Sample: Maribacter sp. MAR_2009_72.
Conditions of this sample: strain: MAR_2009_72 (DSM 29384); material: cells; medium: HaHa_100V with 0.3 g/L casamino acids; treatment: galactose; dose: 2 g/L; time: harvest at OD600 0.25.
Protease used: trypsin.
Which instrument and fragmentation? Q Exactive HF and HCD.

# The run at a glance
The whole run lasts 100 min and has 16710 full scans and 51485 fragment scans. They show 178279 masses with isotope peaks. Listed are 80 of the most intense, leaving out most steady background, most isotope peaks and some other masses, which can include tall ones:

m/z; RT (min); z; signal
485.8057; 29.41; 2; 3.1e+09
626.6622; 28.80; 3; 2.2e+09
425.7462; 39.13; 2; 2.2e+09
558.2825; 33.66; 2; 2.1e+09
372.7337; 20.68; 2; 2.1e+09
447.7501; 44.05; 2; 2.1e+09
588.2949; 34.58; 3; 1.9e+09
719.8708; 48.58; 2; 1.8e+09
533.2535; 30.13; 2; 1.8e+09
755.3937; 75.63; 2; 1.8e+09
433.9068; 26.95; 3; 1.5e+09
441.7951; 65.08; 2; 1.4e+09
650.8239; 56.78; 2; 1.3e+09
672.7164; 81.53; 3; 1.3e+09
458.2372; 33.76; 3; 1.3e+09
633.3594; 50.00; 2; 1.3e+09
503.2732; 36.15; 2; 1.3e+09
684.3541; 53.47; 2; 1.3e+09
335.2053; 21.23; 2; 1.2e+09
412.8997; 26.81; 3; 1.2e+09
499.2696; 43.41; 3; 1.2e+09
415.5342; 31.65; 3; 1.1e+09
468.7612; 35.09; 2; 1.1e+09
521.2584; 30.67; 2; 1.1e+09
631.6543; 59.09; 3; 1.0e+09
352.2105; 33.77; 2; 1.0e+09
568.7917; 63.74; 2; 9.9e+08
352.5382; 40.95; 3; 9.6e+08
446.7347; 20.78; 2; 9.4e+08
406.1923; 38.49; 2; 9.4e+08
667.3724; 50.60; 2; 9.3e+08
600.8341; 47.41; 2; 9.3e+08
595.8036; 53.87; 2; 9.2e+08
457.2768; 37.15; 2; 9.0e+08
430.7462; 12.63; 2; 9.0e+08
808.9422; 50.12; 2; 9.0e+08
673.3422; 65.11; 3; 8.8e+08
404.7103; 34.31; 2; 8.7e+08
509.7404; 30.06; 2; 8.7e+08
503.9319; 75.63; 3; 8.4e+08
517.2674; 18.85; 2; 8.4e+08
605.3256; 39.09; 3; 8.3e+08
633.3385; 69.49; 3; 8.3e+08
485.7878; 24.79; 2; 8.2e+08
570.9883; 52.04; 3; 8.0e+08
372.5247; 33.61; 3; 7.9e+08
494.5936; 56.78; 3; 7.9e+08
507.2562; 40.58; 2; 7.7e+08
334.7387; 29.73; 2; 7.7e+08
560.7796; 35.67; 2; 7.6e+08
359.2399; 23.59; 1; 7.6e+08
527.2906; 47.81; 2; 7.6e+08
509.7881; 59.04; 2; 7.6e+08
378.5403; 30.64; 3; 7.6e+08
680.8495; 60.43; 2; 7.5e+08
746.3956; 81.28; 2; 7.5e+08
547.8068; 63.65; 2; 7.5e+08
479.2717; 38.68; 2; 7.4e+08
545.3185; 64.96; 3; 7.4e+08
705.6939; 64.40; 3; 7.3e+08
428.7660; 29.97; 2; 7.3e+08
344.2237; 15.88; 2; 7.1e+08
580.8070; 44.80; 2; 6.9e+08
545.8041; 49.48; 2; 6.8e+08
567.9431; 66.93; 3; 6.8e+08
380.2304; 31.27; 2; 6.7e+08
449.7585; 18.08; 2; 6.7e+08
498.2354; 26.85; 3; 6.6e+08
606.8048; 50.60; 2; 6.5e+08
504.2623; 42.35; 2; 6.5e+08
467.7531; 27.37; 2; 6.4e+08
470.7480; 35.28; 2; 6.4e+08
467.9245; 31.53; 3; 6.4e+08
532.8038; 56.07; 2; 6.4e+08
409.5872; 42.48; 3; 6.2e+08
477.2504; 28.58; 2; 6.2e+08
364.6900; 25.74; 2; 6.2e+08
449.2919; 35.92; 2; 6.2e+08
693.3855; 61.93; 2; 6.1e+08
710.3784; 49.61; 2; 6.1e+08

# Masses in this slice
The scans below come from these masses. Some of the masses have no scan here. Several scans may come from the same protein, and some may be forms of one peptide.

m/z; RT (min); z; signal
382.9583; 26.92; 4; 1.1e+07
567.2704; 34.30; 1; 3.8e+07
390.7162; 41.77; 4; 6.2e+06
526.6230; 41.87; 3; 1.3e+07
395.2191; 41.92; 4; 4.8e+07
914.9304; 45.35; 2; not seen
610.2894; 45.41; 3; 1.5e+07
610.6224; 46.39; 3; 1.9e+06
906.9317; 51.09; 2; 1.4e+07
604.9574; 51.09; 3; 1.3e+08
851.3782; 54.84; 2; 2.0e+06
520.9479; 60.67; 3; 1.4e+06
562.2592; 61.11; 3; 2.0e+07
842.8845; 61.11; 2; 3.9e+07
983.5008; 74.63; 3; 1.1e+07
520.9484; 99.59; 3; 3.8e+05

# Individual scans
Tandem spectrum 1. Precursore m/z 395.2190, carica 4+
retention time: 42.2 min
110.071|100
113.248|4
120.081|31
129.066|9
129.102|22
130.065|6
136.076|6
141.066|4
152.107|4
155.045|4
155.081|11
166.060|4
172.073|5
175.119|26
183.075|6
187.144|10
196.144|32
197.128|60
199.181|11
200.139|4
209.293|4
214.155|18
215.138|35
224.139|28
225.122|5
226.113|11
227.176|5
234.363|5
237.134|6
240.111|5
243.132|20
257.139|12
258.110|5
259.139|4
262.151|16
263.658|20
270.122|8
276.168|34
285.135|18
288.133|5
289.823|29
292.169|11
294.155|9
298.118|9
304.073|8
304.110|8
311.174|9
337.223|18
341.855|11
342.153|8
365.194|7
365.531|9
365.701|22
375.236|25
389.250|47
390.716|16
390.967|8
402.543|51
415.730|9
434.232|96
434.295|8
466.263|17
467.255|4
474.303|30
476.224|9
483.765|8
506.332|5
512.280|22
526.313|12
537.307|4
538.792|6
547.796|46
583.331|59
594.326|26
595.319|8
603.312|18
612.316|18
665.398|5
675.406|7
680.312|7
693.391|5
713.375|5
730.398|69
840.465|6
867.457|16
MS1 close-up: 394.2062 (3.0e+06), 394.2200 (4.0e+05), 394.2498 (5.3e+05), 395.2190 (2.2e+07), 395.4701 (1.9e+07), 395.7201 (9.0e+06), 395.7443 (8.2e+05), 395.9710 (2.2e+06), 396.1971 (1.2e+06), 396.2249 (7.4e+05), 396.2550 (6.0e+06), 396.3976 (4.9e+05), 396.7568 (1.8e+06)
Explained peaks:
| m/z | ion |
|---|---|
| 175.119 | y1 +R |
| 276.168 | y2 +T |
| 389.250 | y3 +L |
| 526.313 | y4 +H |
| 263.658 | y4++ |
| 583.331 | y5 +G |
| 292.169 | y5++ |
| 730.398 | y6 +F |
| 365.701 | y6++ |
| 867.457 | y7 +H |
| 434.232 | y7++ |
| 289.823 | y7+++ |
| 483.765 | y8++ +V |
| 512.280 | y9++ +G |
| 341.855 | y9+++ |
| 547.796 | y10++ +A |
| 365.531 | y10+++ |
| 612.316 | y11++ +E |
| 259.139 | y2-NH3 |
| 713.375 | y6-NH3 |
| 538.792 | y10-H2O++ |
| 603.312 | y11-H2O++ |
| 224.139 | b2-H2O |
| 225.122 | b2-NH3 |
| 337.223 | b3-H2O |
| 466.263 | b4-H2O |
| 467.255 | b4-NH3 |
| 537.307 | b5-H2O |
| 594.326 | b6-H2O |
| 693.391 | b7-H2O |
| 415.730 | b8-H2O++ |
| 214.155 | a2 |
| 390.716 | p-H2O++++ |
| 390.967 | p-NH3++++ |
| 129.066 | AG internal |
| 187.144 | LT-CO internal |
| 197.128 | LT-H2O internal |
| 199.181 | LL-CO internal |
| 215.138 | LT internal |
| 227.176 | LL internal |
| 237.134 | VH internal |
| 243.132 | LE internal |
| 257.139 | HF-CO internal |
| 258.110 | EAG internal |
| 285.135 | HF internal |
| 294.155 | GVH internal |
| 342.153 | HFG internal |
| 365.194 | AGVH internal |
| 110.071 | immonium H |
| 120.081 | immonium F |
Candidates:
* QLLEAGVHFGHLTR	firm
From: Small ribosomal subunit protein uS2 (rpsB, A0A1H4MRI2, Maribacter dokdonensis)

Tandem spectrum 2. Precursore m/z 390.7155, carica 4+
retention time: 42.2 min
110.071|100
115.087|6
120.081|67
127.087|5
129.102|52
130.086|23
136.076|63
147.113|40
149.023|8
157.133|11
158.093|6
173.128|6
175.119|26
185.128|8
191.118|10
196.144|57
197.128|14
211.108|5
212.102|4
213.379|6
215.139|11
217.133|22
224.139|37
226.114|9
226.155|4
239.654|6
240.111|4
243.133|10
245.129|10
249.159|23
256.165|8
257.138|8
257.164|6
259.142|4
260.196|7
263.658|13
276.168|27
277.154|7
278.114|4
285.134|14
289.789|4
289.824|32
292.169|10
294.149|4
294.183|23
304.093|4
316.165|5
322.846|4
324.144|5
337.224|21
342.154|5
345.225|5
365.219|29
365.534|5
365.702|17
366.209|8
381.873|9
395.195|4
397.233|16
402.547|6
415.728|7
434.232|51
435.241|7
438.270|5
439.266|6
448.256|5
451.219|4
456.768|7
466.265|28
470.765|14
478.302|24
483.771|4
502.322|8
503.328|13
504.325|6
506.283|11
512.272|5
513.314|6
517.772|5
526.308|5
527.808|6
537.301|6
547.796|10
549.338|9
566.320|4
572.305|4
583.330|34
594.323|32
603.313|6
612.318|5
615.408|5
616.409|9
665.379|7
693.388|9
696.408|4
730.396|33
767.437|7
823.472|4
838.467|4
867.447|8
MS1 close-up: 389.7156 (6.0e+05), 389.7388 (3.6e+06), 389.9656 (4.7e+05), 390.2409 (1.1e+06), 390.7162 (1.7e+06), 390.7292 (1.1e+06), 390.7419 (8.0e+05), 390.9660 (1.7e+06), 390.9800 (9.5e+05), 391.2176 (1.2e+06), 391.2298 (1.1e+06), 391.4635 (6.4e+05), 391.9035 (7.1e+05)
Relative to scan 1, this peptide measures about 18.01 Da lighter. Shared peaks include that scan's y6++, y7, y7++, y7+++, y8++, y9++, y10++ and y10+++. Shifted by that mass, divided by the ion's charge: that scan's y11++ to 603.313.
Explained peaks:
| m/z | ion |
|---|---|
| 175.119 | y1 +R |
| 276.168 | y2 +T |
| 526.308 | y4 +HL |
| 263.658 | y4++ |
| 583.330 | y5 +G |
| 292.169 | y5++ |
| 730.396 | y6 +F |
| 365.702 | y6++ |
| 867.447 | y7 +H |
| 434.232 | y7++ |
| 289.824 | y7+++ |
| 483.771 | y8++ +V |
| 322.846 | y8+++ |
| 512.272 | y9++ +G |
| 547.796 | y10++ +A |
| 365.534 | y10+++ |
| 603.313 | y11++ +E(-h2o) |
| 402.547 | y11+++ |
| 466.265 | b4 |
| 537.301 | b5 +A |
| 594.323 | b6 +G |
| 693.388 | b7 +V |
| 415.728 | b8++ +H |
| 517.772 | b10++ +FG |
| 158.093 | y1-NH3 |
| 259.142 | y2-NH3 |
| 224.139 | b2-H2O |
| 337.224 | b3-H2O |
| 448.256 | b4-H2O |
| 438.270 | a4 |
| 197.128 | LT-H2O internal |
| 215.139 | LT internal |
| 257.138 | HF-CO internal |
| 285.134 | HF internal |
| 342.154 | HFG internal |
| 110.071 | immonium H |
| 120.081 | immonium F |
Candidates:
* QLLE(-h2o)AGVHFGHLTR	good
From: Small ribosomal subunit protein uS2 (rpsB, A0A1H4MRI2, Maribacter dokdonensis)

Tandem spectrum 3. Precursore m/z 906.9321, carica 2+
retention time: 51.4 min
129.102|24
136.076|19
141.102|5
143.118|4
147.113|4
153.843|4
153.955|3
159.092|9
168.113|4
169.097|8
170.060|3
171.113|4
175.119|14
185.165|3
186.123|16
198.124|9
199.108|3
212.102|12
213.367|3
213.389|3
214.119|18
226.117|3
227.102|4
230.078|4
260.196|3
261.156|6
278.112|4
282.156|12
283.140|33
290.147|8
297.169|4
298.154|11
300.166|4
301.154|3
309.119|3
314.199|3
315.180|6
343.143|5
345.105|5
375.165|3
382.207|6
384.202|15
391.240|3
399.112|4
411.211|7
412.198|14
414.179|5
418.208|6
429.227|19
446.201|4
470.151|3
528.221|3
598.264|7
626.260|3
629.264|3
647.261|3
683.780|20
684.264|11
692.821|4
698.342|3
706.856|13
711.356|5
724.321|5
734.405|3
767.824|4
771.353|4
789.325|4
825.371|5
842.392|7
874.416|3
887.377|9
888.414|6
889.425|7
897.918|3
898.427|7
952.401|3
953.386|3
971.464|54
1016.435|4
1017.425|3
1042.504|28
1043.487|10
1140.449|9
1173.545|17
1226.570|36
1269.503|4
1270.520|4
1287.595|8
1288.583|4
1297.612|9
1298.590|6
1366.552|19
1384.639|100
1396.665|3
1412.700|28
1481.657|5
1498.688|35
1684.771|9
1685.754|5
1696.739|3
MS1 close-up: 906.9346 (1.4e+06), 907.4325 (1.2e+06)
Explained peaks:
| m/z | ion |
|---|---|
| 175.119 | y1 +R |
| 598.264 | y4 +YME |
| 711.356 | y5 +I |
| 874.416 | y6 +Y |
| 971.464 | y7 +P |
| 1042.504 | y8 +A |
| 1173.545 | y9 +M |
| 1287.595 | y10 +N |
| 1384.639 | y11 +P |
| 692.821 | y11++ |
| 1498.688 | y12 +N |
| 1684.771 | y13 +W |
| 315.180 | b2 +KW |
| 429.227 | b3 +N |
| 771.353 | b6 +PNM |
| 842.392 | b7 +A |
| 1481.657 | y12-NH3 |
| 297.169 | b2-H2O |
| 298.154 | b2-NH3 |
| 411.211 | b3-H2O |
| 412.198 | b3-NH3 |
| 825.371 | b7-NH3 |
| 897.918 | p-H2O++ |
| 898.427 | p-NH3++ |
| 141.102 | AP-CO internal |
| 169.097 | AP internal |
| 212.102 | NP internal |
| 343.143 | PNM internal |
| 414.179 | PNMA internal |
| 136.076 | immonium Y |
| 159.092 | immonium W |
Candidates:
* KWNPNMAPYIYMER	firm
From: Small ribosomal subunit protein uS2 (rpsB, A0A1H4MRI2, Maribacter dokdonensis)

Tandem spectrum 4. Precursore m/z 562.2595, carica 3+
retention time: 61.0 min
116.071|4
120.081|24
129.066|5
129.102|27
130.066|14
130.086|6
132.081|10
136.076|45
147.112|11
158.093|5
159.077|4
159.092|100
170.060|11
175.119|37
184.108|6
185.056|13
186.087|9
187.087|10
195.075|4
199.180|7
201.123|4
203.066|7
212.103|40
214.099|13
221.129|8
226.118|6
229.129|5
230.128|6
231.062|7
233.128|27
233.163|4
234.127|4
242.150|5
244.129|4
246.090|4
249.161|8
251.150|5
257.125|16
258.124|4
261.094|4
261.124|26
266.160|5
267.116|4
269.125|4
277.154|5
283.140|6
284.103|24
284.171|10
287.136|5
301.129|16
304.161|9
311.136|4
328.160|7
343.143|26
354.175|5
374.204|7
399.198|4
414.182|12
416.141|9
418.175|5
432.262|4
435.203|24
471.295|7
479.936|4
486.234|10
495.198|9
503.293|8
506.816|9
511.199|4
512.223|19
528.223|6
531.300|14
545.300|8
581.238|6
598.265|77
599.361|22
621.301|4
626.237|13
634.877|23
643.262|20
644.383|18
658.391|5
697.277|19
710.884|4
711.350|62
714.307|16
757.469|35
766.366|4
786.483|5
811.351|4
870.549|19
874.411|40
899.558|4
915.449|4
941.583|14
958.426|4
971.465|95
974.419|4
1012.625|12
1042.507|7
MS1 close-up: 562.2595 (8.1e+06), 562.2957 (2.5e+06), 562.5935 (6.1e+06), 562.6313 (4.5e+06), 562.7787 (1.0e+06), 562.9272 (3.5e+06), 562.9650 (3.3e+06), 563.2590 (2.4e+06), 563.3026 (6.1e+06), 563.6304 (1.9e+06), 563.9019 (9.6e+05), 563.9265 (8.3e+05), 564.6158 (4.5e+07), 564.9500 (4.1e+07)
Relative to scan 3, this peptide measures about 128.09 Da lighter. Shared peaks include that scan's y1, y4, y5, y6, y7 and y8. Moved by the same mass: scan 3's b3 to 301.129 (b2 here), b6 to 643.262 (b5 here), b7 to 714.307 (b6 here).
Explained peaks:
| m/z | ion |
|---|---|
| 175.119 | y1 +R |
| 304.161 | y2 +E |
| 435.203 | y3 +M |
| 598.265 | y4 +Y |
| 711.350 | y5 +I |
| 874.411 | y6 +Y |
| 971.465 | y7 +P |
| 486.234 | y7++ |
| 1042.507 | y8 +A |
| 301.129 | b2 +WN |
| 512.223 | b4 +PN |
| 643.262 | b5 +M |
| 714.307 | b6 +A |
| 811.351 | b7 +P |
| 974.419 | b8 +Y |
| 158.093 | y1-NH3 |
| 287.136 | y2-NH3 |
| 418.175 | y3-NH3 |
| 581.238 | y4-NH3 |
| 284.103 | b2-NH3 |
| 495.198 | b4-NH3 |
| 626.237 | b5-NH3 |
| 697.277 | b6-NH3 |
| 184.108 | NP-CO internal |
| 212.103 | NP internal |
| 233.128 | PY-CO internal |
| 246.090 | NM internal |
| 249.161 | YI-CO internal |
| 261.124 | PY internal |
| 277.154 | YI internal |
| 343.143 | PNM internal |
| 374.204 | PYI internal |
| 414.182 | PNMA internal |
| 136.076 | immonium Y |
| 159.092 | immonium W |
Candidates:
* WNPNMAPYIYMER	firm
From: Small ribosomal subunit protein uS2 (rpsB, A0A1H4MRI2, Maribacter dokdonensis)
Likely co-fragmented peptide: DDWAGQAAILLNNKR, charge 3, m/z 562.30; its peaks: b2 231.062, y4 531.300, y5 644.383, y6 757.469, y7 870.549, y8 941.583, y9 1012.625

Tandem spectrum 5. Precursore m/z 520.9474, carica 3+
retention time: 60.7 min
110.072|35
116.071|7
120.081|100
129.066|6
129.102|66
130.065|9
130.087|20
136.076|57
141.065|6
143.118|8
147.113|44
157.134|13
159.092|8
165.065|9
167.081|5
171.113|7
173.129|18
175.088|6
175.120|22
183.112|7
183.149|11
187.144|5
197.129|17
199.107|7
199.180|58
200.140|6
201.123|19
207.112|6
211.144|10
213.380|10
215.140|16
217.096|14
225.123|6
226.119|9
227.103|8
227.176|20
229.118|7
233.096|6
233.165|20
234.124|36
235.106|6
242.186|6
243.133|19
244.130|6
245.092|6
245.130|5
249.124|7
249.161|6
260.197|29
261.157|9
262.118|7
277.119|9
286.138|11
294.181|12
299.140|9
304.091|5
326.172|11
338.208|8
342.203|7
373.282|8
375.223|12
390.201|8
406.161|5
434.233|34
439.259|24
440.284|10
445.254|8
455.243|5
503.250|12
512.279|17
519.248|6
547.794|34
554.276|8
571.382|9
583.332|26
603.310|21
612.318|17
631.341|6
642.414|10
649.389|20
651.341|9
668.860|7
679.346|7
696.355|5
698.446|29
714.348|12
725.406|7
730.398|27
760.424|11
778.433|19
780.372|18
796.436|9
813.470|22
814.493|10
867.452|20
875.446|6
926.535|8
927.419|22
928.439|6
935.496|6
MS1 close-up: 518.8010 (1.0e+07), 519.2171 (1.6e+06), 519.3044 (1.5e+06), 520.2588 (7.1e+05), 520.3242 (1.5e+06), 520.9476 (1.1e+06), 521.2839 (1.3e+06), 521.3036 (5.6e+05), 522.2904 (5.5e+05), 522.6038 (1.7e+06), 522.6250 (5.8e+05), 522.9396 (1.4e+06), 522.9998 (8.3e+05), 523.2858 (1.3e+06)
Compared with scan 1, the neutral mass is about 17.03 Da lighter. Recurring here: that scan's y1, y5, y6, y7, y7++, y9++, y10++ and y11++.
Explained peaks:
| m/z | ion |
|---|---|
| 175.120 | y1 +R |
| 583.332 | y5 |
| 730.398 | y6 +F |
| 867.452 | y7 +H |
| 434.233 | y7++ |
| 512.279 | y9++ +GV |
| 547.794 | y10++ +A |
| 612.318 | y11++ +E |
| 668.860 | y12++ +L |
| 725.406 | y13++ +L |
| 225.123 | b2 +(pyro)-QL |
| 338.208 | b3 +L |
| 603.310 | y11-H2O++ |
| 207.112 | b2-H2O |
| 197.129 | a2 |
| 455.243 | FGHL internal |
| 110.072 | immonium H |
| 120.081 | immonium F |
Candidates:
* (pyro)-QLLEAGVHFGHLTR	firm
From: Small ribosomal subunit protein uS2 (rpsB, A0A1H4MRI2, Maribacter dokdonensis)

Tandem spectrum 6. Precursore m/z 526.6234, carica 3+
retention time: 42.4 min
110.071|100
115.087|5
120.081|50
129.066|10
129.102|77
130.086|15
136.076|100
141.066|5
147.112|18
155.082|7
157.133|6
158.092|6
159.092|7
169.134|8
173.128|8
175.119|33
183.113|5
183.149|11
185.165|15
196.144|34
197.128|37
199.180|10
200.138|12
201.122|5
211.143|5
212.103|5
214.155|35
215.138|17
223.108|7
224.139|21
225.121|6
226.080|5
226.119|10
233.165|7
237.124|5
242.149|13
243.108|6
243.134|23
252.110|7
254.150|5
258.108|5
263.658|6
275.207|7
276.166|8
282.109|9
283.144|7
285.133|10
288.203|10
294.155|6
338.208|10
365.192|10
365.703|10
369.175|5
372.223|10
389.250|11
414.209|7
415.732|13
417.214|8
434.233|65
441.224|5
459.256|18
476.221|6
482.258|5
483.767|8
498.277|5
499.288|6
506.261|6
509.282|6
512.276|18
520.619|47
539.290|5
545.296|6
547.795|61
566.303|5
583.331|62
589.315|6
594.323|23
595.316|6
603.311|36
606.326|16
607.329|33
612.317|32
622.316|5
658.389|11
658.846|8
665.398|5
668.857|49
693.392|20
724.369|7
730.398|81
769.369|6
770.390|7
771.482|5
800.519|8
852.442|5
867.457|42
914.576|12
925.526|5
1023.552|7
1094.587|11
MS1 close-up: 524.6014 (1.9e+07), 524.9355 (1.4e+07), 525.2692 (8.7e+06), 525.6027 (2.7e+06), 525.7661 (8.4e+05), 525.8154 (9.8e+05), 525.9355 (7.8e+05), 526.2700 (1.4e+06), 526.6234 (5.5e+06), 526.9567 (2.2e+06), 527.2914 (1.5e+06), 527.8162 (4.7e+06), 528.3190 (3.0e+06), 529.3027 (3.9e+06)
Same neutral mass as scan 1, at another charge and at about the same time. Recurring here: scan 1's y6, y6++, y7, y7++, y8++, y9++, y10++ and y11++.
Explained peaks:
| m/z | ion |
|---|---|
| 175.119 | y1 +R |
| 276.166 | y2 +T |
| 389.250 | y3 +L |
| 263.658 | y4++ +H |
| 583.331 | y5 +G |
| 730.398 | y6 +F |
| 365.703 | y6++ |
| 867.457 | y7 +H |
| 434.233 | y7++ |
| 483.767 | y8++ +V |
| 1023.552 | y9 +G |
| 512.276 | y9++ |
| 1094.587 | y10 +A |
| 547.795 | y10++ |
| 612.317 | y11++ +E |
| 668.857 | y12++ +L |
| 242.149 | b2 +QL |
| 158.092 | y1-NH3 |
| 372.223 | y3-NH3 |
| 509.282 | y4-NH3 |
| 566.303 | y5-NH3 |
| 603.311 | y11-H2O++ |
| 224.139 | b2-H2O |
| 225.121 | b2-NH3 |
| 338.208 | b3-NH3 |
| 594.323 | b6-H2O |
| 693.392 | b7-H2O |
| 415.732 | b8-H2O++ |
| 214.155 | a2 |
| 520.619 | p-H2O+++ |
| 129.066 | AG internal |
| 197.128 | LT-H2O internal |
| 215.138 | LT internal |
| 243.134 | LE internal |
| 258.108 | EAG internal |
| 285.133 | HF internal |
| 294.155 | GVH internal |
| 365.192 | AGVH internal |
| 441.224 | GVHF internal |
| 110.071 | immonium H |
| 120.081 | immonium F |
Candidates:
* QLLEAGVHFGHLTR	firm
From: Small ribosomal subunit protein uS2 (rpsB, A0A1H4MRI2, Maribacter dokdonensis)

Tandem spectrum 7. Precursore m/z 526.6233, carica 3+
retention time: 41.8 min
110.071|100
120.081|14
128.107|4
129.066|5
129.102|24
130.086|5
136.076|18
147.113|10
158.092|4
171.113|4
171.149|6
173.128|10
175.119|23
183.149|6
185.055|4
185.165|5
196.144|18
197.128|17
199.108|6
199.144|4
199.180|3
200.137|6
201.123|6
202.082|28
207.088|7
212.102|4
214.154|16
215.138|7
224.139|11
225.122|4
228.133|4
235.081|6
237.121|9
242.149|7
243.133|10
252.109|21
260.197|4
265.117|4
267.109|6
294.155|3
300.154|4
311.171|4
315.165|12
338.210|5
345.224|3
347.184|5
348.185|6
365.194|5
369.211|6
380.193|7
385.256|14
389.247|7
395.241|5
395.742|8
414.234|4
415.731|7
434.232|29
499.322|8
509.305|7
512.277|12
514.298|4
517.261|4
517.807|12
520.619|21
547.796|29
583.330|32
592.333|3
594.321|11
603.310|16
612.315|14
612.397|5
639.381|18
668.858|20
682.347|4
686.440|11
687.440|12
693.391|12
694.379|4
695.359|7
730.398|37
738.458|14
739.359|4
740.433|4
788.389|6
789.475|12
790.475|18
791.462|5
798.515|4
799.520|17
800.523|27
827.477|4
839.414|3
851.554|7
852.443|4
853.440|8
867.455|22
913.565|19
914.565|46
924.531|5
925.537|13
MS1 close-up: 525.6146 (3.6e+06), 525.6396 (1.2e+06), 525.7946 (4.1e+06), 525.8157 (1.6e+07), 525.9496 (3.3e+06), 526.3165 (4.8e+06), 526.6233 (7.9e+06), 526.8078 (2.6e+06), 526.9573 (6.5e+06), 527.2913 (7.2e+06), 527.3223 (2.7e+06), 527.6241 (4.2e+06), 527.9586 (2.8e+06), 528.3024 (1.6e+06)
Same precursor as scan 6. The peaks in common include that scan's y5, y6, y7, y7++, y9++, y10++, y11++ and y12++.
Explained peaks:
| m/z | ion |
|---|---|
| 175.119 | y1 +R |
| 389.247 | y3 +LT |
| 583.330 | y5 +GH |
| 730.398 | y6 +F |
| 867.455 | y7 +H |
| 434.232 | y7++ |
| 512.277 | y9++ +GV |
| 547.796 | y10++ +A |
| 612.315 | y11++ +E |
| 668.858 | y12++ +L |
| 242.149 | b2 +QL |
| 158.092 | y1-NH3 |
| 603.310 | y11-H2O++ |
| 224.139 | b2-H2O |
| 225.122 | b2-NH3 |
| 338.210 | b3-NH3 |
| 594.321 | b6-H2O |
| 693.391 | b7-H2O |
| 694.379 | b7-NH3 |
| 415.731 | b8-H2O++ |
| 214.154 | a2 |
| 520.619 | p-H2O+++ |
| 129.066 | AG internal |
| 197.128 | LT-H2O internal |
| 215.138 | LT internal |
| 228.133 | AGV internal |
| 243.133 | LE internal |
| 294.155 | GVH internal |
| 365.194 | AGVH internal |
| 110.071 | immonium H |
| 120.081 | immonium F |
Candidates:
* QLLEAGVHFGHLTR	firm
From: Small ribosomal subunit protein uS2 (rpsB, A0A1H4MRI2, Maribacter dokdonensis)

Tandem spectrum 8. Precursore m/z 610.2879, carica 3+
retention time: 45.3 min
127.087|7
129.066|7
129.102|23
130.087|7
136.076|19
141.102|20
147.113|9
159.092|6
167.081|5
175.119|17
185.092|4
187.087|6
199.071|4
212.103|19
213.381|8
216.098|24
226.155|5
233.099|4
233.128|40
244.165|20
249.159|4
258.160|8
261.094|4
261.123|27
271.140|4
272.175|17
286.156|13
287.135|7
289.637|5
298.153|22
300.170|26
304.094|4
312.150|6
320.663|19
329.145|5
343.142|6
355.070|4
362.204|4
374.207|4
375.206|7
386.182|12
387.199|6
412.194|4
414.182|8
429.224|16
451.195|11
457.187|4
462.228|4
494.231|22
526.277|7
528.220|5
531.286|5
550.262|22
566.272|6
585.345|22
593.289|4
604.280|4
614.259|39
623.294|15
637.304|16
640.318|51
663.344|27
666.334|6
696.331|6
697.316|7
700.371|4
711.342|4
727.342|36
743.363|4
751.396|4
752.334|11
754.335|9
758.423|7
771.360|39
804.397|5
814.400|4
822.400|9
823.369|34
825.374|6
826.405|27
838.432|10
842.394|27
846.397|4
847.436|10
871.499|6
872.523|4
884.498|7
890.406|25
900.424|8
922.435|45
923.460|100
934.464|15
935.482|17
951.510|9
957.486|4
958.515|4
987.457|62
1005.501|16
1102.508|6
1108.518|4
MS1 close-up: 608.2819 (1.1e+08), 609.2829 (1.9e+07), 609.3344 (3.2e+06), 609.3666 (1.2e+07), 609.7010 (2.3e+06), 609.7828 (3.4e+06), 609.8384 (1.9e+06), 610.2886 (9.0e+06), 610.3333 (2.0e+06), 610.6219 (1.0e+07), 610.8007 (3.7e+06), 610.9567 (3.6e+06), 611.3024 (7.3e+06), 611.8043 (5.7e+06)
Relative to scan 3, this peptide measures about 15.99 Da heavier. The peaks in common include that scan's b3, b6, b7 and y1. Moved by the same mass: that scan's y4 to 614.259, y5 to 727.342, y6 to 890.406, y7 to 987.457.
Explained peaks:
| m/z | ion |
|---|---|
| 175.119 | y1 +R |
| 451.195 | y3 +M(ox)E |
| 614.259 | y4 +Y |
| 727.342 | y5 +I |
| 890.406 | y6 +Y |
| 987.457 | y7 +P |
| 494.231 | y7++ |
| 429.224 | b3 +KWN |
| 526.277 | b4 +P |
| 640.318 | b5 +N |
| 320.663 | b5++ |
| 771.360 | b6 +M |
| 386.182 | b6++ |
| 842.394 | b7 +A |
| 1102.508 | b9 +PY |
| 287.135 | y2-NH3 |
| 387.199 | y3-CH4SO |
| 550.262 | y4-CH4SO |
| 663.344 | y5-CH4SO |
| 826.405 | y6-CH4SO |
| 923.460 | y7-CH4SO |
| 298.153 | b2-NH3 |
| 412.194 | b3-NH3 |
| 623.294 | b5-NH3 |
| 312.150 | b5-NH3++ |
| 754.335 | b6-NH3 |
| 825.374 | b7-NH3 |
| 743.363 | a6 |
| 814.400 | a7 |
| 604.280 | p-H2O+++ |
| 343.142 | PNM internal |
| 374.207 | PYI internal |
| 414.182 | PNMA internal |
| 457.187 | NPNM internal |
| 136.076 | immonium Y |
| 159.092 | immonium W |
Candidates:
* KWNPNMAPYIYM(ox)ER	firm
From: Small ribosomal subunit protein uS2 (rpsB, A0A1H4MRI2, Maribacter dokdonensis)

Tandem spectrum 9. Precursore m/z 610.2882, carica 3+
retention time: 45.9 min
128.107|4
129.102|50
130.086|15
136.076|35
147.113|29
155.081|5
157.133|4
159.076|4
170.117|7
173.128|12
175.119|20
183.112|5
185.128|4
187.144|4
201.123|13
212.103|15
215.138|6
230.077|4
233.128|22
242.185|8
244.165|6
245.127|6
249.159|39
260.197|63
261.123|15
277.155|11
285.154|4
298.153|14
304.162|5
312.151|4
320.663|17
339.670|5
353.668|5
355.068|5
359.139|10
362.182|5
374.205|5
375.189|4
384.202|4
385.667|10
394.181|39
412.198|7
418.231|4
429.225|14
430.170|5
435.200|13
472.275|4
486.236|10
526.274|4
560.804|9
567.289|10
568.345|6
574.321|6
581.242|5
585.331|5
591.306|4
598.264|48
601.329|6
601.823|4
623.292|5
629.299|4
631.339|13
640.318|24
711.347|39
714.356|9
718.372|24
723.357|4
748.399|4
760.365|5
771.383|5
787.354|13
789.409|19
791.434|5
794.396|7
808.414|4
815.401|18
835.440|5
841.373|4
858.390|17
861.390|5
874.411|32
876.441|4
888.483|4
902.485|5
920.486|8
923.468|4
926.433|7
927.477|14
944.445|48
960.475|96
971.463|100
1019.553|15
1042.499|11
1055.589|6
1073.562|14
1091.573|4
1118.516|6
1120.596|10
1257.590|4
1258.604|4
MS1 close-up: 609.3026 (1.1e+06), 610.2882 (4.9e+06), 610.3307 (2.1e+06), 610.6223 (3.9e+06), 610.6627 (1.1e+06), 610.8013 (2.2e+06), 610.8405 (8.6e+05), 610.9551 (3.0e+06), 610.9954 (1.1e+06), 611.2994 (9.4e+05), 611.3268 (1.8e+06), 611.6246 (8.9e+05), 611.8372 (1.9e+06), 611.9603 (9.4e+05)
The same precursor as scan 8. A modification may sit on another residue here, which would move the fragments between the two sites. The peaks in common include scan 8's b3, b4, b5, b5++ and y1.
Explained peaks:
| m/z | ion |
|---|---|
| 175.119 | y1 +R |
| 304.162 | y2 +E |
| 435.200 | y3 +M |
| 598.264 | y4 +Y |
| 711.347 | y5 +I |
| 874.411 | y6 +Y |
| 971.463 | y7 +P |
| 486.236 | y7++ |
| 1042.499 | y8 +A |
| 429.225 | b3 +KWN |
| 526.274 | b4 +P |
| 640.318 | b5 +N |
| 320.663 | b5++ |
| 787.354 | b6 +M(ox) |
| 394.181 | b6++ |
| 858.390 | b7 +A |
| 1118.516 | b9 +PY |
| 581.242 | y4-NH3 |
| 298.153 | b2-NH3 |
| 412.198 | b3-NH3 |
| 623.292 | b5-NH3 |
| 312.151 | b5-NH3++ |
| 723.357 | b6-CH4SO |
| 385.667 | b6-NH3++ |
| 794.396 | b7-CH4SO |
| 359.139 | PNM(ox) internal |
| 374.205 | PYI internal |
| 136.076 | immonium Y |
Candidates:
* KWNPNM(ox)APYIYMER	firm
From: Small ribosomal subunit protein uS2 (rpsB, A0A1H4MRI2, Maribacter dokdonensis)

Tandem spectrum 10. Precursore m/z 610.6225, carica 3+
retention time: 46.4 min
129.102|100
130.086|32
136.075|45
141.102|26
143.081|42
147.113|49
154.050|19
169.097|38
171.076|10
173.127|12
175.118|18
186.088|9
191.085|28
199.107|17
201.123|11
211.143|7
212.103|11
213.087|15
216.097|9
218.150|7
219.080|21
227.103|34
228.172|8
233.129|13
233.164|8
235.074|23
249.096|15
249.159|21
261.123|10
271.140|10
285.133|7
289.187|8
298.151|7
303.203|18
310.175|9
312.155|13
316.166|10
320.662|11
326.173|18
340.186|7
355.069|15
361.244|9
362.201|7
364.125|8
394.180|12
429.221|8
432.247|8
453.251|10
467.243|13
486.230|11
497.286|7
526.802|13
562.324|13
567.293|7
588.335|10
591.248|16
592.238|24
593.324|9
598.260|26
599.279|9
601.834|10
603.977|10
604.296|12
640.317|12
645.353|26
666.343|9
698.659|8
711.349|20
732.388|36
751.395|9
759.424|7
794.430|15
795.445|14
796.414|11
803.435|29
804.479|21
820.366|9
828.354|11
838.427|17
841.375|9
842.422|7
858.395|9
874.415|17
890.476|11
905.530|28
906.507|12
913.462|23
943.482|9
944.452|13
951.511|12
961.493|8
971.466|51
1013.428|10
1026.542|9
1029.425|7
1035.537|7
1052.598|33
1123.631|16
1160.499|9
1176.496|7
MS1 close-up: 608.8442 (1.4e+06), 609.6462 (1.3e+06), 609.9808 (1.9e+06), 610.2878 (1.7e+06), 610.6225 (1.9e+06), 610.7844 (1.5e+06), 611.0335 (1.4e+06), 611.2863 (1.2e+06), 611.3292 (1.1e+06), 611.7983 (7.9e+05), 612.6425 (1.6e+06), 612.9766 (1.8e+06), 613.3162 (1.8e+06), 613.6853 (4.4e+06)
Explained peaks:
| m/z | ion |
|---|---|
| 175.118 | y1 +R |
| 598.260 | y4 +YME |
| 711.349 | y5 +I |
| 874.415 | y6 +Y |
| 971.466 | y7 +P |
| 486.230 | y7++ |
| 429.221 | b3 +KWN |
| 640.317 | b5 +PN |
| 320.662 | b5++ |
| 394.180 | b6++ +M(ox) |
| 858.395 | b7 +A |
| 298.151 | b2-NH3 |
| 312.155 | b5-NH3++ |
| 841.375 | b7-NH3 |
| 604.296 | p-H2O+++ |
| 136.075 | immonium Y |
Candidates:
* KWNPNM(ox)APYIYMER picked at isotope +1	firm
From: Small ribosomal subunit protein uS2 (rpsB, A0A1H4MRI2, Maribacter dokdonensis)

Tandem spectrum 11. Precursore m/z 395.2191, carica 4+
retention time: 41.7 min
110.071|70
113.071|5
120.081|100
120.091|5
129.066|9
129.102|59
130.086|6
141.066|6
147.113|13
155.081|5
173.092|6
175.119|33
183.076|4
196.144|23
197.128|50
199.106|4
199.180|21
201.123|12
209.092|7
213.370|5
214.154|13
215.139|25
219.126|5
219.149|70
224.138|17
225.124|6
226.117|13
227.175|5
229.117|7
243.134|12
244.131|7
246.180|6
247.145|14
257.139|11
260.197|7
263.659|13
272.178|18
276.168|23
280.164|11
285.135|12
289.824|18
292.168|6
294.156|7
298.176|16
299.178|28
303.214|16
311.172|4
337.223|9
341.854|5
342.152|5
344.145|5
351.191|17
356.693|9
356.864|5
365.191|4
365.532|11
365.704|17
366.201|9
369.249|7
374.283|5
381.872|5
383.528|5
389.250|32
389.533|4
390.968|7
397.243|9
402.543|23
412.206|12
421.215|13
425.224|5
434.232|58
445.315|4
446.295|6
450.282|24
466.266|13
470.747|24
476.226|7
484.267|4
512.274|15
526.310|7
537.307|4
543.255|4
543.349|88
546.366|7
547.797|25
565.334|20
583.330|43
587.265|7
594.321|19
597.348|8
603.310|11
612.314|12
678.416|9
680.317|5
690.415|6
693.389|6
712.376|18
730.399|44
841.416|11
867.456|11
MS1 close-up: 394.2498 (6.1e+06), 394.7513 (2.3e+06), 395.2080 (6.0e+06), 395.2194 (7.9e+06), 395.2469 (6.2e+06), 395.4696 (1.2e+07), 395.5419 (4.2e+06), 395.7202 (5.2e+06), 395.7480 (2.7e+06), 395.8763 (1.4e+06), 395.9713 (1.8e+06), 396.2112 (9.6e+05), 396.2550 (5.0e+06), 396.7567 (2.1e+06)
Same precursor as scan 1. Recurring here: that scan's y7, y7++, y7+++, y9++, y9+++, y10++, y10+++ and y11++.
Explained peaks:
| m/z | ion |
|---|---|
| 175.119 | y1 +R |
| 276.168 | y2 +T |
| 389.250 | y3 +L |
| 526.310 | y4 +H |
| 263.659 | y4++ |
| 583.330 | y5 +G |
| 292.168 | y5++ |
| 730.399 | y6 +F |
| 365.704 | y6++ |
| 867.456 | y7 +H |
| 434.232 | y7++ |
| 289.824 | y7+++ |
| 512.274 | y9++ +GV |
| 341.854 | y9+++ |
| 547.797 | y10++ +A |
| 365.532 | y10+++ |
| 612.314 | y11++ +E |
| 356.693 | y6-H2O++ |
| 425.224 | y7-H2O++ |
| 603.310 | y11-H2O++ |
| 224.138 | b2-H2O |
| 225.124 | b2-NH3 |
| 337.223 | b3-H2O |
| 466.266 | b4-H2O |
| 537.307 | b5-H2O |
| 594.321 | b6-H2O |
| 693.389 | b7-H2O |
| 214.154 | a2 |
| 390.968 | p-NH3++++ |
| 129.066 | AG internal |
| 197.128 | LT-H2O internal |
| 199.180 | LL-CO internal |
| 215.139 | LT internal |
| 227.175 | LL internal |
| 243.134 | LE internal |
| 257.139 | HF-CO internal |
| 285.135 | HF internal |
| 294.156 | GVH internal |
| 365.191 | AGVH internal |
| 110.071 | immonium H |
| 120.081 | immonium F |
Candidates:
* QLLEAGVHFGHLTR	firm
From: Small ribosomal subunit protein uS2 (rpsB, A0A1H4MRI2, Maribacter dokdonensis)

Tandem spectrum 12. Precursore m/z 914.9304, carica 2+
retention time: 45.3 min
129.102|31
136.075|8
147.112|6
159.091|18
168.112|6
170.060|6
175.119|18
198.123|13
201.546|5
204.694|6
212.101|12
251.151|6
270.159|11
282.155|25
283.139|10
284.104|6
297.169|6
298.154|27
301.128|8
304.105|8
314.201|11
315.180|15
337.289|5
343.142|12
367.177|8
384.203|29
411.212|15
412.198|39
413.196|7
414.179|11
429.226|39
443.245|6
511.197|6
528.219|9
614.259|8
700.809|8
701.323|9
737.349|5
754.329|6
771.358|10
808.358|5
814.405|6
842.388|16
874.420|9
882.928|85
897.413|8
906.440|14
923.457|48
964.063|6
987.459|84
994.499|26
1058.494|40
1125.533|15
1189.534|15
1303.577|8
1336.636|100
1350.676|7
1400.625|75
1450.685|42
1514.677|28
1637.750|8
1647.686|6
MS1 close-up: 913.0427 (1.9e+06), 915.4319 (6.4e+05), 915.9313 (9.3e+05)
Same neutral mass as scan 8, in a different charge state and at about the same time. Shared peaks include scan 8's b3, b6, b7, y1, y4 and y7.
Explained peaks:
| m/z | ion |
|---|---|
| 175.119 | y1 +R |
| 614.259 | y4 +YM(ox)E |
| 987.459 | y7 +PYI |
| 1058.494 | y8 +A |
| 1189.534 | y9 +M |
| 1303.577 | y10 +N |
| 1400.625 | y11 +P |
| 1514.677 | y12 +N |
| 315.180 | b2 +KW |
| 429.226 | b3 +N |
| 771.358 | b6 +PNM |
| 842.388 | b7 +A |
| 923.457 | y7-CH4SO |
| 994.499 | y8-CH4SO |
| 1125.533 | y9-CH4SO |
| 1336.636 | y11-CH4SO |
| 297.169 | b2-H2O |
| 298.154 | b2-NH3 |
| 411.212 | b3-H2O |
| 412.198 | b3-NH3 |
| 754.329 | b6-NH3 |
| 814.405 | a7 |
| 882.928 | p-CH4SO++ |
| 212.101 | NP internal |
| 301.128 | WN internal |
| 343.142 | PNM internal |
| 414.179 | PNMA internal |
| 136.075 | immonium Y |
| 159.091 | immonium W |
Candidates:
* KWNPNMAPYIYM(ox)ER	firm
From: Small ribosomal subunit protein uS2 (rpsB, A0A1H4MRI2, Maribacter dokdonensis)

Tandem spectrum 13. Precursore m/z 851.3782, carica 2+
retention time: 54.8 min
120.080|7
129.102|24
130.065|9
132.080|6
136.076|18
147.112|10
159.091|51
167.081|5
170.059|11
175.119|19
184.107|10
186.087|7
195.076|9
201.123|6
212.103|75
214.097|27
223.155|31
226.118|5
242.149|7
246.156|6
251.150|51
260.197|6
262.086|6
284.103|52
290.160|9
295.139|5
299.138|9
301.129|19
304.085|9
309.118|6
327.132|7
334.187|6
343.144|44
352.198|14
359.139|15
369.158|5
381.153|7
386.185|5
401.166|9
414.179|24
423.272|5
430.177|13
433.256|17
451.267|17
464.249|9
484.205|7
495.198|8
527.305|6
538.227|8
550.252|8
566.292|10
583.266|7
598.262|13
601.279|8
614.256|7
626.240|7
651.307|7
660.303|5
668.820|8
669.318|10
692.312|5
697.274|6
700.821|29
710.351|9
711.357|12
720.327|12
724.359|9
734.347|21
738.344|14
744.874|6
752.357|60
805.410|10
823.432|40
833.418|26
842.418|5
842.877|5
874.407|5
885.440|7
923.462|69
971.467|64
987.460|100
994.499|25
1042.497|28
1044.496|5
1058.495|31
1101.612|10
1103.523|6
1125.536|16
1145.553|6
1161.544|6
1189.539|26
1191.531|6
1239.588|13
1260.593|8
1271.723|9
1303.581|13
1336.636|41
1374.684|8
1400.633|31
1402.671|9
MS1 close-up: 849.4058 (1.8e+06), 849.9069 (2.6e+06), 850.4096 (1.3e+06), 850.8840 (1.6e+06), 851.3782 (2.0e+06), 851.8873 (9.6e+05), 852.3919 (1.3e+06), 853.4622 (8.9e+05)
Explained peaks:
| m/z | ion |
|---|---|
| 175.119 | y1 +R |
| 614.256 | y4 +YM(ox)E |
| 987.460 | y7 +PYI |
| 1058.495 | y8 +A |
| 1189.539 | y9 +M |
| 1303.581 | y10 +N |
| 1400.633 | y11 +P |
| 700.821 | y11++ |
| 301.129 | b2 +WN |
| 923.462 | y7-CH4SO |
| 994.499 | y8-CH4SO |
| 1125.536 | y9-CH4SO |
| 1239.588 | y10-CH4SO |
| 1336.636 | y11-CH4SO |
| 668.820 | y11-CH4SO++ |
| 692.312 | y11-NH3++ |
| 284.103 | b2-NH3 |
| 381.153 | b3-NH3 |
| 495.198 | b4-NH3 |
| 626.240 | b5-NH3 |
| 697.274 | b6-NH3 |
| 343.144 | PNM internal |
| 414.179 | PNMA internal |
| 136.076 | immonium Y |
| 159.091 | immonium W |
| 669.318 | y11-CH4SO++ 13C |
Candidates:
* WNPNMAPYIYM(ox)ER picked at isotope +1	fair
* WNPNM(ox)APYIYMER picked at isotope +1	speculative
From: Small ribosomal subunit protein uS2 (rpsB, A0A1H4MRI2, Maribacter dokdonensis)

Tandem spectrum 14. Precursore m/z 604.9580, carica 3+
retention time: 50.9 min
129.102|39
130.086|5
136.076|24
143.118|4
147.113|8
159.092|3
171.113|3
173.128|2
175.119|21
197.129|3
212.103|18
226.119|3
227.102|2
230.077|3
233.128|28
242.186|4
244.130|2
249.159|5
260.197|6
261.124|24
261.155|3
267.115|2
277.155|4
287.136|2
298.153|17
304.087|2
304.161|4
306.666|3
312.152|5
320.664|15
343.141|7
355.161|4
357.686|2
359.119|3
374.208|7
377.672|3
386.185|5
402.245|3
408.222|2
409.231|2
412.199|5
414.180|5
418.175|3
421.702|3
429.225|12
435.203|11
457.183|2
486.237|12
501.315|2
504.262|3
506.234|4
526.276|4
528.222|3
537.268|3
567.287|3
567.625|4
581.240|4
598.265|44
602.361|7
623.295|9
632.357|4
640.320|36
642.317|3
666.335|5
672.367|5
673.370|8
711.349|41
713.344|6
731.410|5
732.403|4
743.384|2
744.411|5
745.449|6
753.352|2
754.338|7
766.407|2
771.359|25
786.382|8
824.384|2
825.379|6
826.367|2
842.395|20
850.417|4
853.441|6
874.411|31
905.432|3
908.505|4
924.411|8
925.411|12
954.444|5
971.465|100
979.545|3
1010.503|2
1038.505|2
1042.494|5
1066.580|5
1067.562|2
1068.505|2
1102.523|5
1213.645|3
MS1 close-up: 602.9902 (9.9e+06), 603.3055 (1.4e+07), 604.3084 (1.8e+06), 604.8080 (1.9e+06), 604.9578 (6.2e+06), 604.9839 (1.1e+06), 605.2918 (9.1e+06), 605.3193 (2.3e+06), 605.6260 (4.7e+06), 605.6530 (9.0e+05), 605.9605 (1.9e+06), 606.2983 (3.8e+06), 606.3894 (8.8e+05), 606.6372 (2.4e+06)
Same neutral mass as scan 3, in a different charge state. The peaks in common include that scan's b6, b7, y1, y4, y5, y6, y7 and y8.
Explained peaks:
| m/z | ion |
|---|---|
| 175.119 | y1 +R |
| 304.161 | y2 +E |
| 435.203 | y3 +M |
| 598.265 | y4 +Y |
| 711.349 | y5 +I |
| 874.411 | y6 +Y |
| 971.465 | y7 +P |
| 486.237 | y7++ |
| 1042.494 | y8 +A |
| 429.225 | b3 +KWN |
| 526.276 | b4 +P |
| 640.320 | b5 +N |
| 320.664 | b5++ |
| 771.359 | b6 +M |
| 386.185 | b6++ |
| 842.395 | b7 +A |
| 421.702 | b7++ |
| 1102.523 | b9 +PY |
| 287.136 | y2-NH3 |
| 418.175 | y3-NH3 |
| 581.240 | y4-NH3 |
| 954.444 | y7-NH3 |
| 298.153 | b2-NH3 |
| 412.199 | b3-NH3 |
| 623.295 | b5-NH3 |
| 312.152 | b5-NH3++ |
| 753.352 | b6-H2O |
| 754.338 | b6-NH3 |
| 377.672 | b6-NH3++ |
| 824.384 | b7-H2O |
| 212.103 | NP internal |
| 233.128 | PY-CO internal |
| 249.159 | YI-CO internal |
| 261.124 | PY internal |
| 277.155 | YI internal |
| 343.141 | PNM internal |
| 374.208 | PYI internal |
| 414.180 | PNMA internal |
| 457.183 | NPNM internal |
| 537.268 | PYIY internal |
| 136.076 | immonium Y |
| 159.092 | immonium W |
Candidates:
* KWNPNMAPYIYMER	firm
From: Small ribosomal subunit protein uS2 (rpsB, A0A1H4MRI2, Maribacter dokdonensis)

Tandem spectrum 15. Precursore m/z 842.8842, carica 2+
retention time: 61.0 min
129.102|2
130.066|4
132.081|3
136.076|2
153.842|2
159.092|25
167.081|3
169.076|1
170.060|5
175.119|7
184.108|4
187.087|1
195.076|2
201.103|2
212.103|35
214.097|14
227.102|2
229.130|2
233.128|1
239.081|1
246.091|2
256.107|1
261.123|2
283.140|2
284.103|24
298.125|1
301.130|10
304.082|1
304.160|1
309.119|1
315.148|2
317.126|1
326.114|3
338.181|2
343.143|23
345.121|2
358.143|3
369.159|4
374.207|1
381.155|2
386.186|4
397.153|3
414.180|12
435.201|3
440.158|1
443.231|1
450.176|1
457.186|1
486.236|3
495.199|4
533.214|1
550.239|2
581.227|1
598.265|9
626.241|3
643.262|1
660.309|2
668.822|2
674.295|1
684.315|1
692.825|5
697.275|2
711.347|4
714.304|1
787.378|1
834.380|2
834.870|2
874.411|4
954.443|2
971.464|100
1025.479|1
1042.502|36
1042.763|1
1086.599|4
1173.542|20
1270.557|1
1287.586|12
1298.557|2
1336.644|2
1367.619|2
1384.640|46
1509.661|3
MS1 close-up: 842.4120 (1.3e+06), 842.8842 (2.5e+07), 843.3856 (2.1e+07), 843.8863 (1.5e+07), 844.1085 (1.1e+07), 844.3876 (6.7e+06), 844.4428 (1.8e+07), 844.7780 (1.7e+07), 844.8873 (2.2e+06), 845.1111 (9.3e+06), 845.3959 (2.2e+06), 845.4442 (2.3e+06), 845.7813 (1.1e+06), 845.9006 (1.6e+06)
The same neutral mass as scan 4, at another charge and at about the same time. Shared peaks include scan 4's y2, y3, y4, y5, y6, y7, y7++ and y8.
Explained peaks:
| m/z | ion |
|---|---|
| 175.119 | y1 +R |
| 304.160 | y2 +E |
| 435.201 | y3 +M |
| 598.265 | y4 +Y |
| 711.347 | y5 +I |
| 874.411 | y6 +Y |
| 971.464 | y7 +P |
| 486.236 | y7++ |
| 1042.502 | y8 +A |
| 1173.542 | y9 +M |
| 1287.586 | y10 +N |
| 1384.640 | y11 +P |
| 692.825 | y11++ |
| 301.130 | b2 +WN |
| 643.262 | b5 +PNM |
| 714.304 | b6 +A |
| 954.443 | y7-NH3 |
| 1025.479 | y8-NH3 |
| 1270.557 | y10-NH3 |
| 1367.619 | y11-NH3 |
| 684.315 | y11-NH3++ |
| 284.103 | b2-NH3 |
| 381.155 | b3-NH3 |
| 495.199 | b4-NH3 |
| 626.241 | b5-NH3 |
| 697.275 | b6-NH3 |
| 184.108 | NP-CO internal |
| 212.103 | NP internal |
| 233.128 | PY-CO internal |
| 246.091 | NM internal |
| 261.123 | PY internal |
| 317.126 | NMA internal |
| 343.143 | PNM internal |
| 374.207 | PYI internal |
| 414.180 | PNMA internal |
| 457.186 | NPNM internal |
| 674.295 | PNMAPY internal |
| 136.076 | immonium Y |
| 159.092 | immonium W |
Candidates:
* WNPNMAPYIYMER	firm
From: Small ribosomal subunit protein uS2 (rpsB, A0A1H4MRI2, Maribacter dokdonensis)

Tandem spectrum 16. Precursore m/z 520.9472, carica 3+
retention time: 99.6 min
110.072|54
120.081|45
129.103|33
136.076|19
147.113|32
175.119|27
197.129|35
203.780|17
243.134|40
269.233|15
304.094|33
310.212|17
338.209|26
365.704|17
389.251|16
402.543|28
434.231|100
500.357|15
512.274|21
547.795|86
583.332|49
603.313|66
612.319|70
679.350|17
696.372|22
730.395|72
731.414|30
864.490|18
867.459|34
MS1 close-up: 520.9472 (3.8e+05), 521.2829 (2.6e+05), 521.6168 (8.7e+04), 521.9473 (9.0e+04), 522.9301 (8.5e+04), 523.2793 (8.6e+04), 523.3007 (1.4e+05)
The same precursor as scan 5, but 39 min later. The peaks in common include scan 5's y1, y5, y6, y7, y7++, y9++, y10++ and y11++.
Explained peaks:
| m/z | ion |
|---|---|
| 175.119 | y1 +R |
| 389.251 | y3 +LT |
| 583.332 | y5 +GH |
| 730.395 | y6 +F |
| 365.704 | y6++ |
| 867.459 | y7 +H |
| 434.231 | y7++ |
| 512.274 | y9++ +GV |
| 547.795 | y10++ +A |
| 612.319 | y11++ +E |
| 338.209 | b3 +(pyro)-QLL |
| 603.313 | y11-H2O++ |
| 197.129 | a2 |
| 310.212 | a3 |
| 243.134 | LE internal |
| 110.072 | immonium H |
| 120.081 | immonium F |
Candidates:
* (pyro)-QLLEAGVHFGHLTR	firm
From: Small ribosomal subunit protein uS2 (rpsB, A0A1H4MRI2, Maribacter dokdonensis)

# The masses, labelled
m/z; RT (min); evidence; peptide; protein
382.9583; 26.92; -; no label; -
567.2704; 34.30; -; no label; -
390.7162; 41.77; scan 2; QLLE(-h2o)AGVHFGHLTR; rpsB
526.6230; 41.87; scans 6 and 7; QLLEAGVHFGHLTR; rpsB
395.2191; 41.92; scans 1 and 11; QLLEAGVHFGHLTR; rpsB
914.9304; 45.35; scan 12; KWNPNMAPYIYM(ox)ER; rpsB
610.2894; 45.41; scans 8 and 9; KWNPNM(ox)APYIYMER; rpsB
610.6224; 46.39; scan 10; KWNPNM(ox)APYIYMER picked at isotope +1; rpsB
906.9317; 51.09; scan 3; KWNPNMAPYIYMER; rpsB
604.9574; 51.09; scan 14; KWNPNMAPYIYMER; rpsB
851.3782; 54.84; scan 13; WNPNMAPYIYM(ox)ER picked at isotope +1 (site uncertain); rpsB
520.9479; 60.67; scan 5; (pyro)-QLLEAGVHFGHLTR; rpsB
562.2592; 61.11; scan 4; WNPNMAPYIYMER; rpsB
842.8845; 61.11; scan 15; WNPNMAPYIYMER; rpsB
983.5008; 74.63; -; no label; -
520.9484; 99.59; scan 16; (pyro)-QLLEAGVHFGHLTR; rpsB

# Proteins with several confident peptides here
- Scans 1, 2, 3, 4, 5, 6, 7, 8, 9, 10, 11, 12, 13, 14, 15 and 16: 3 peptides of Small ribosomal subunit protein uS2 (rpsB, A0A1H4MRI2, Maribacter dokdonensis). These scans cover residues 8-35 of its 377 residues.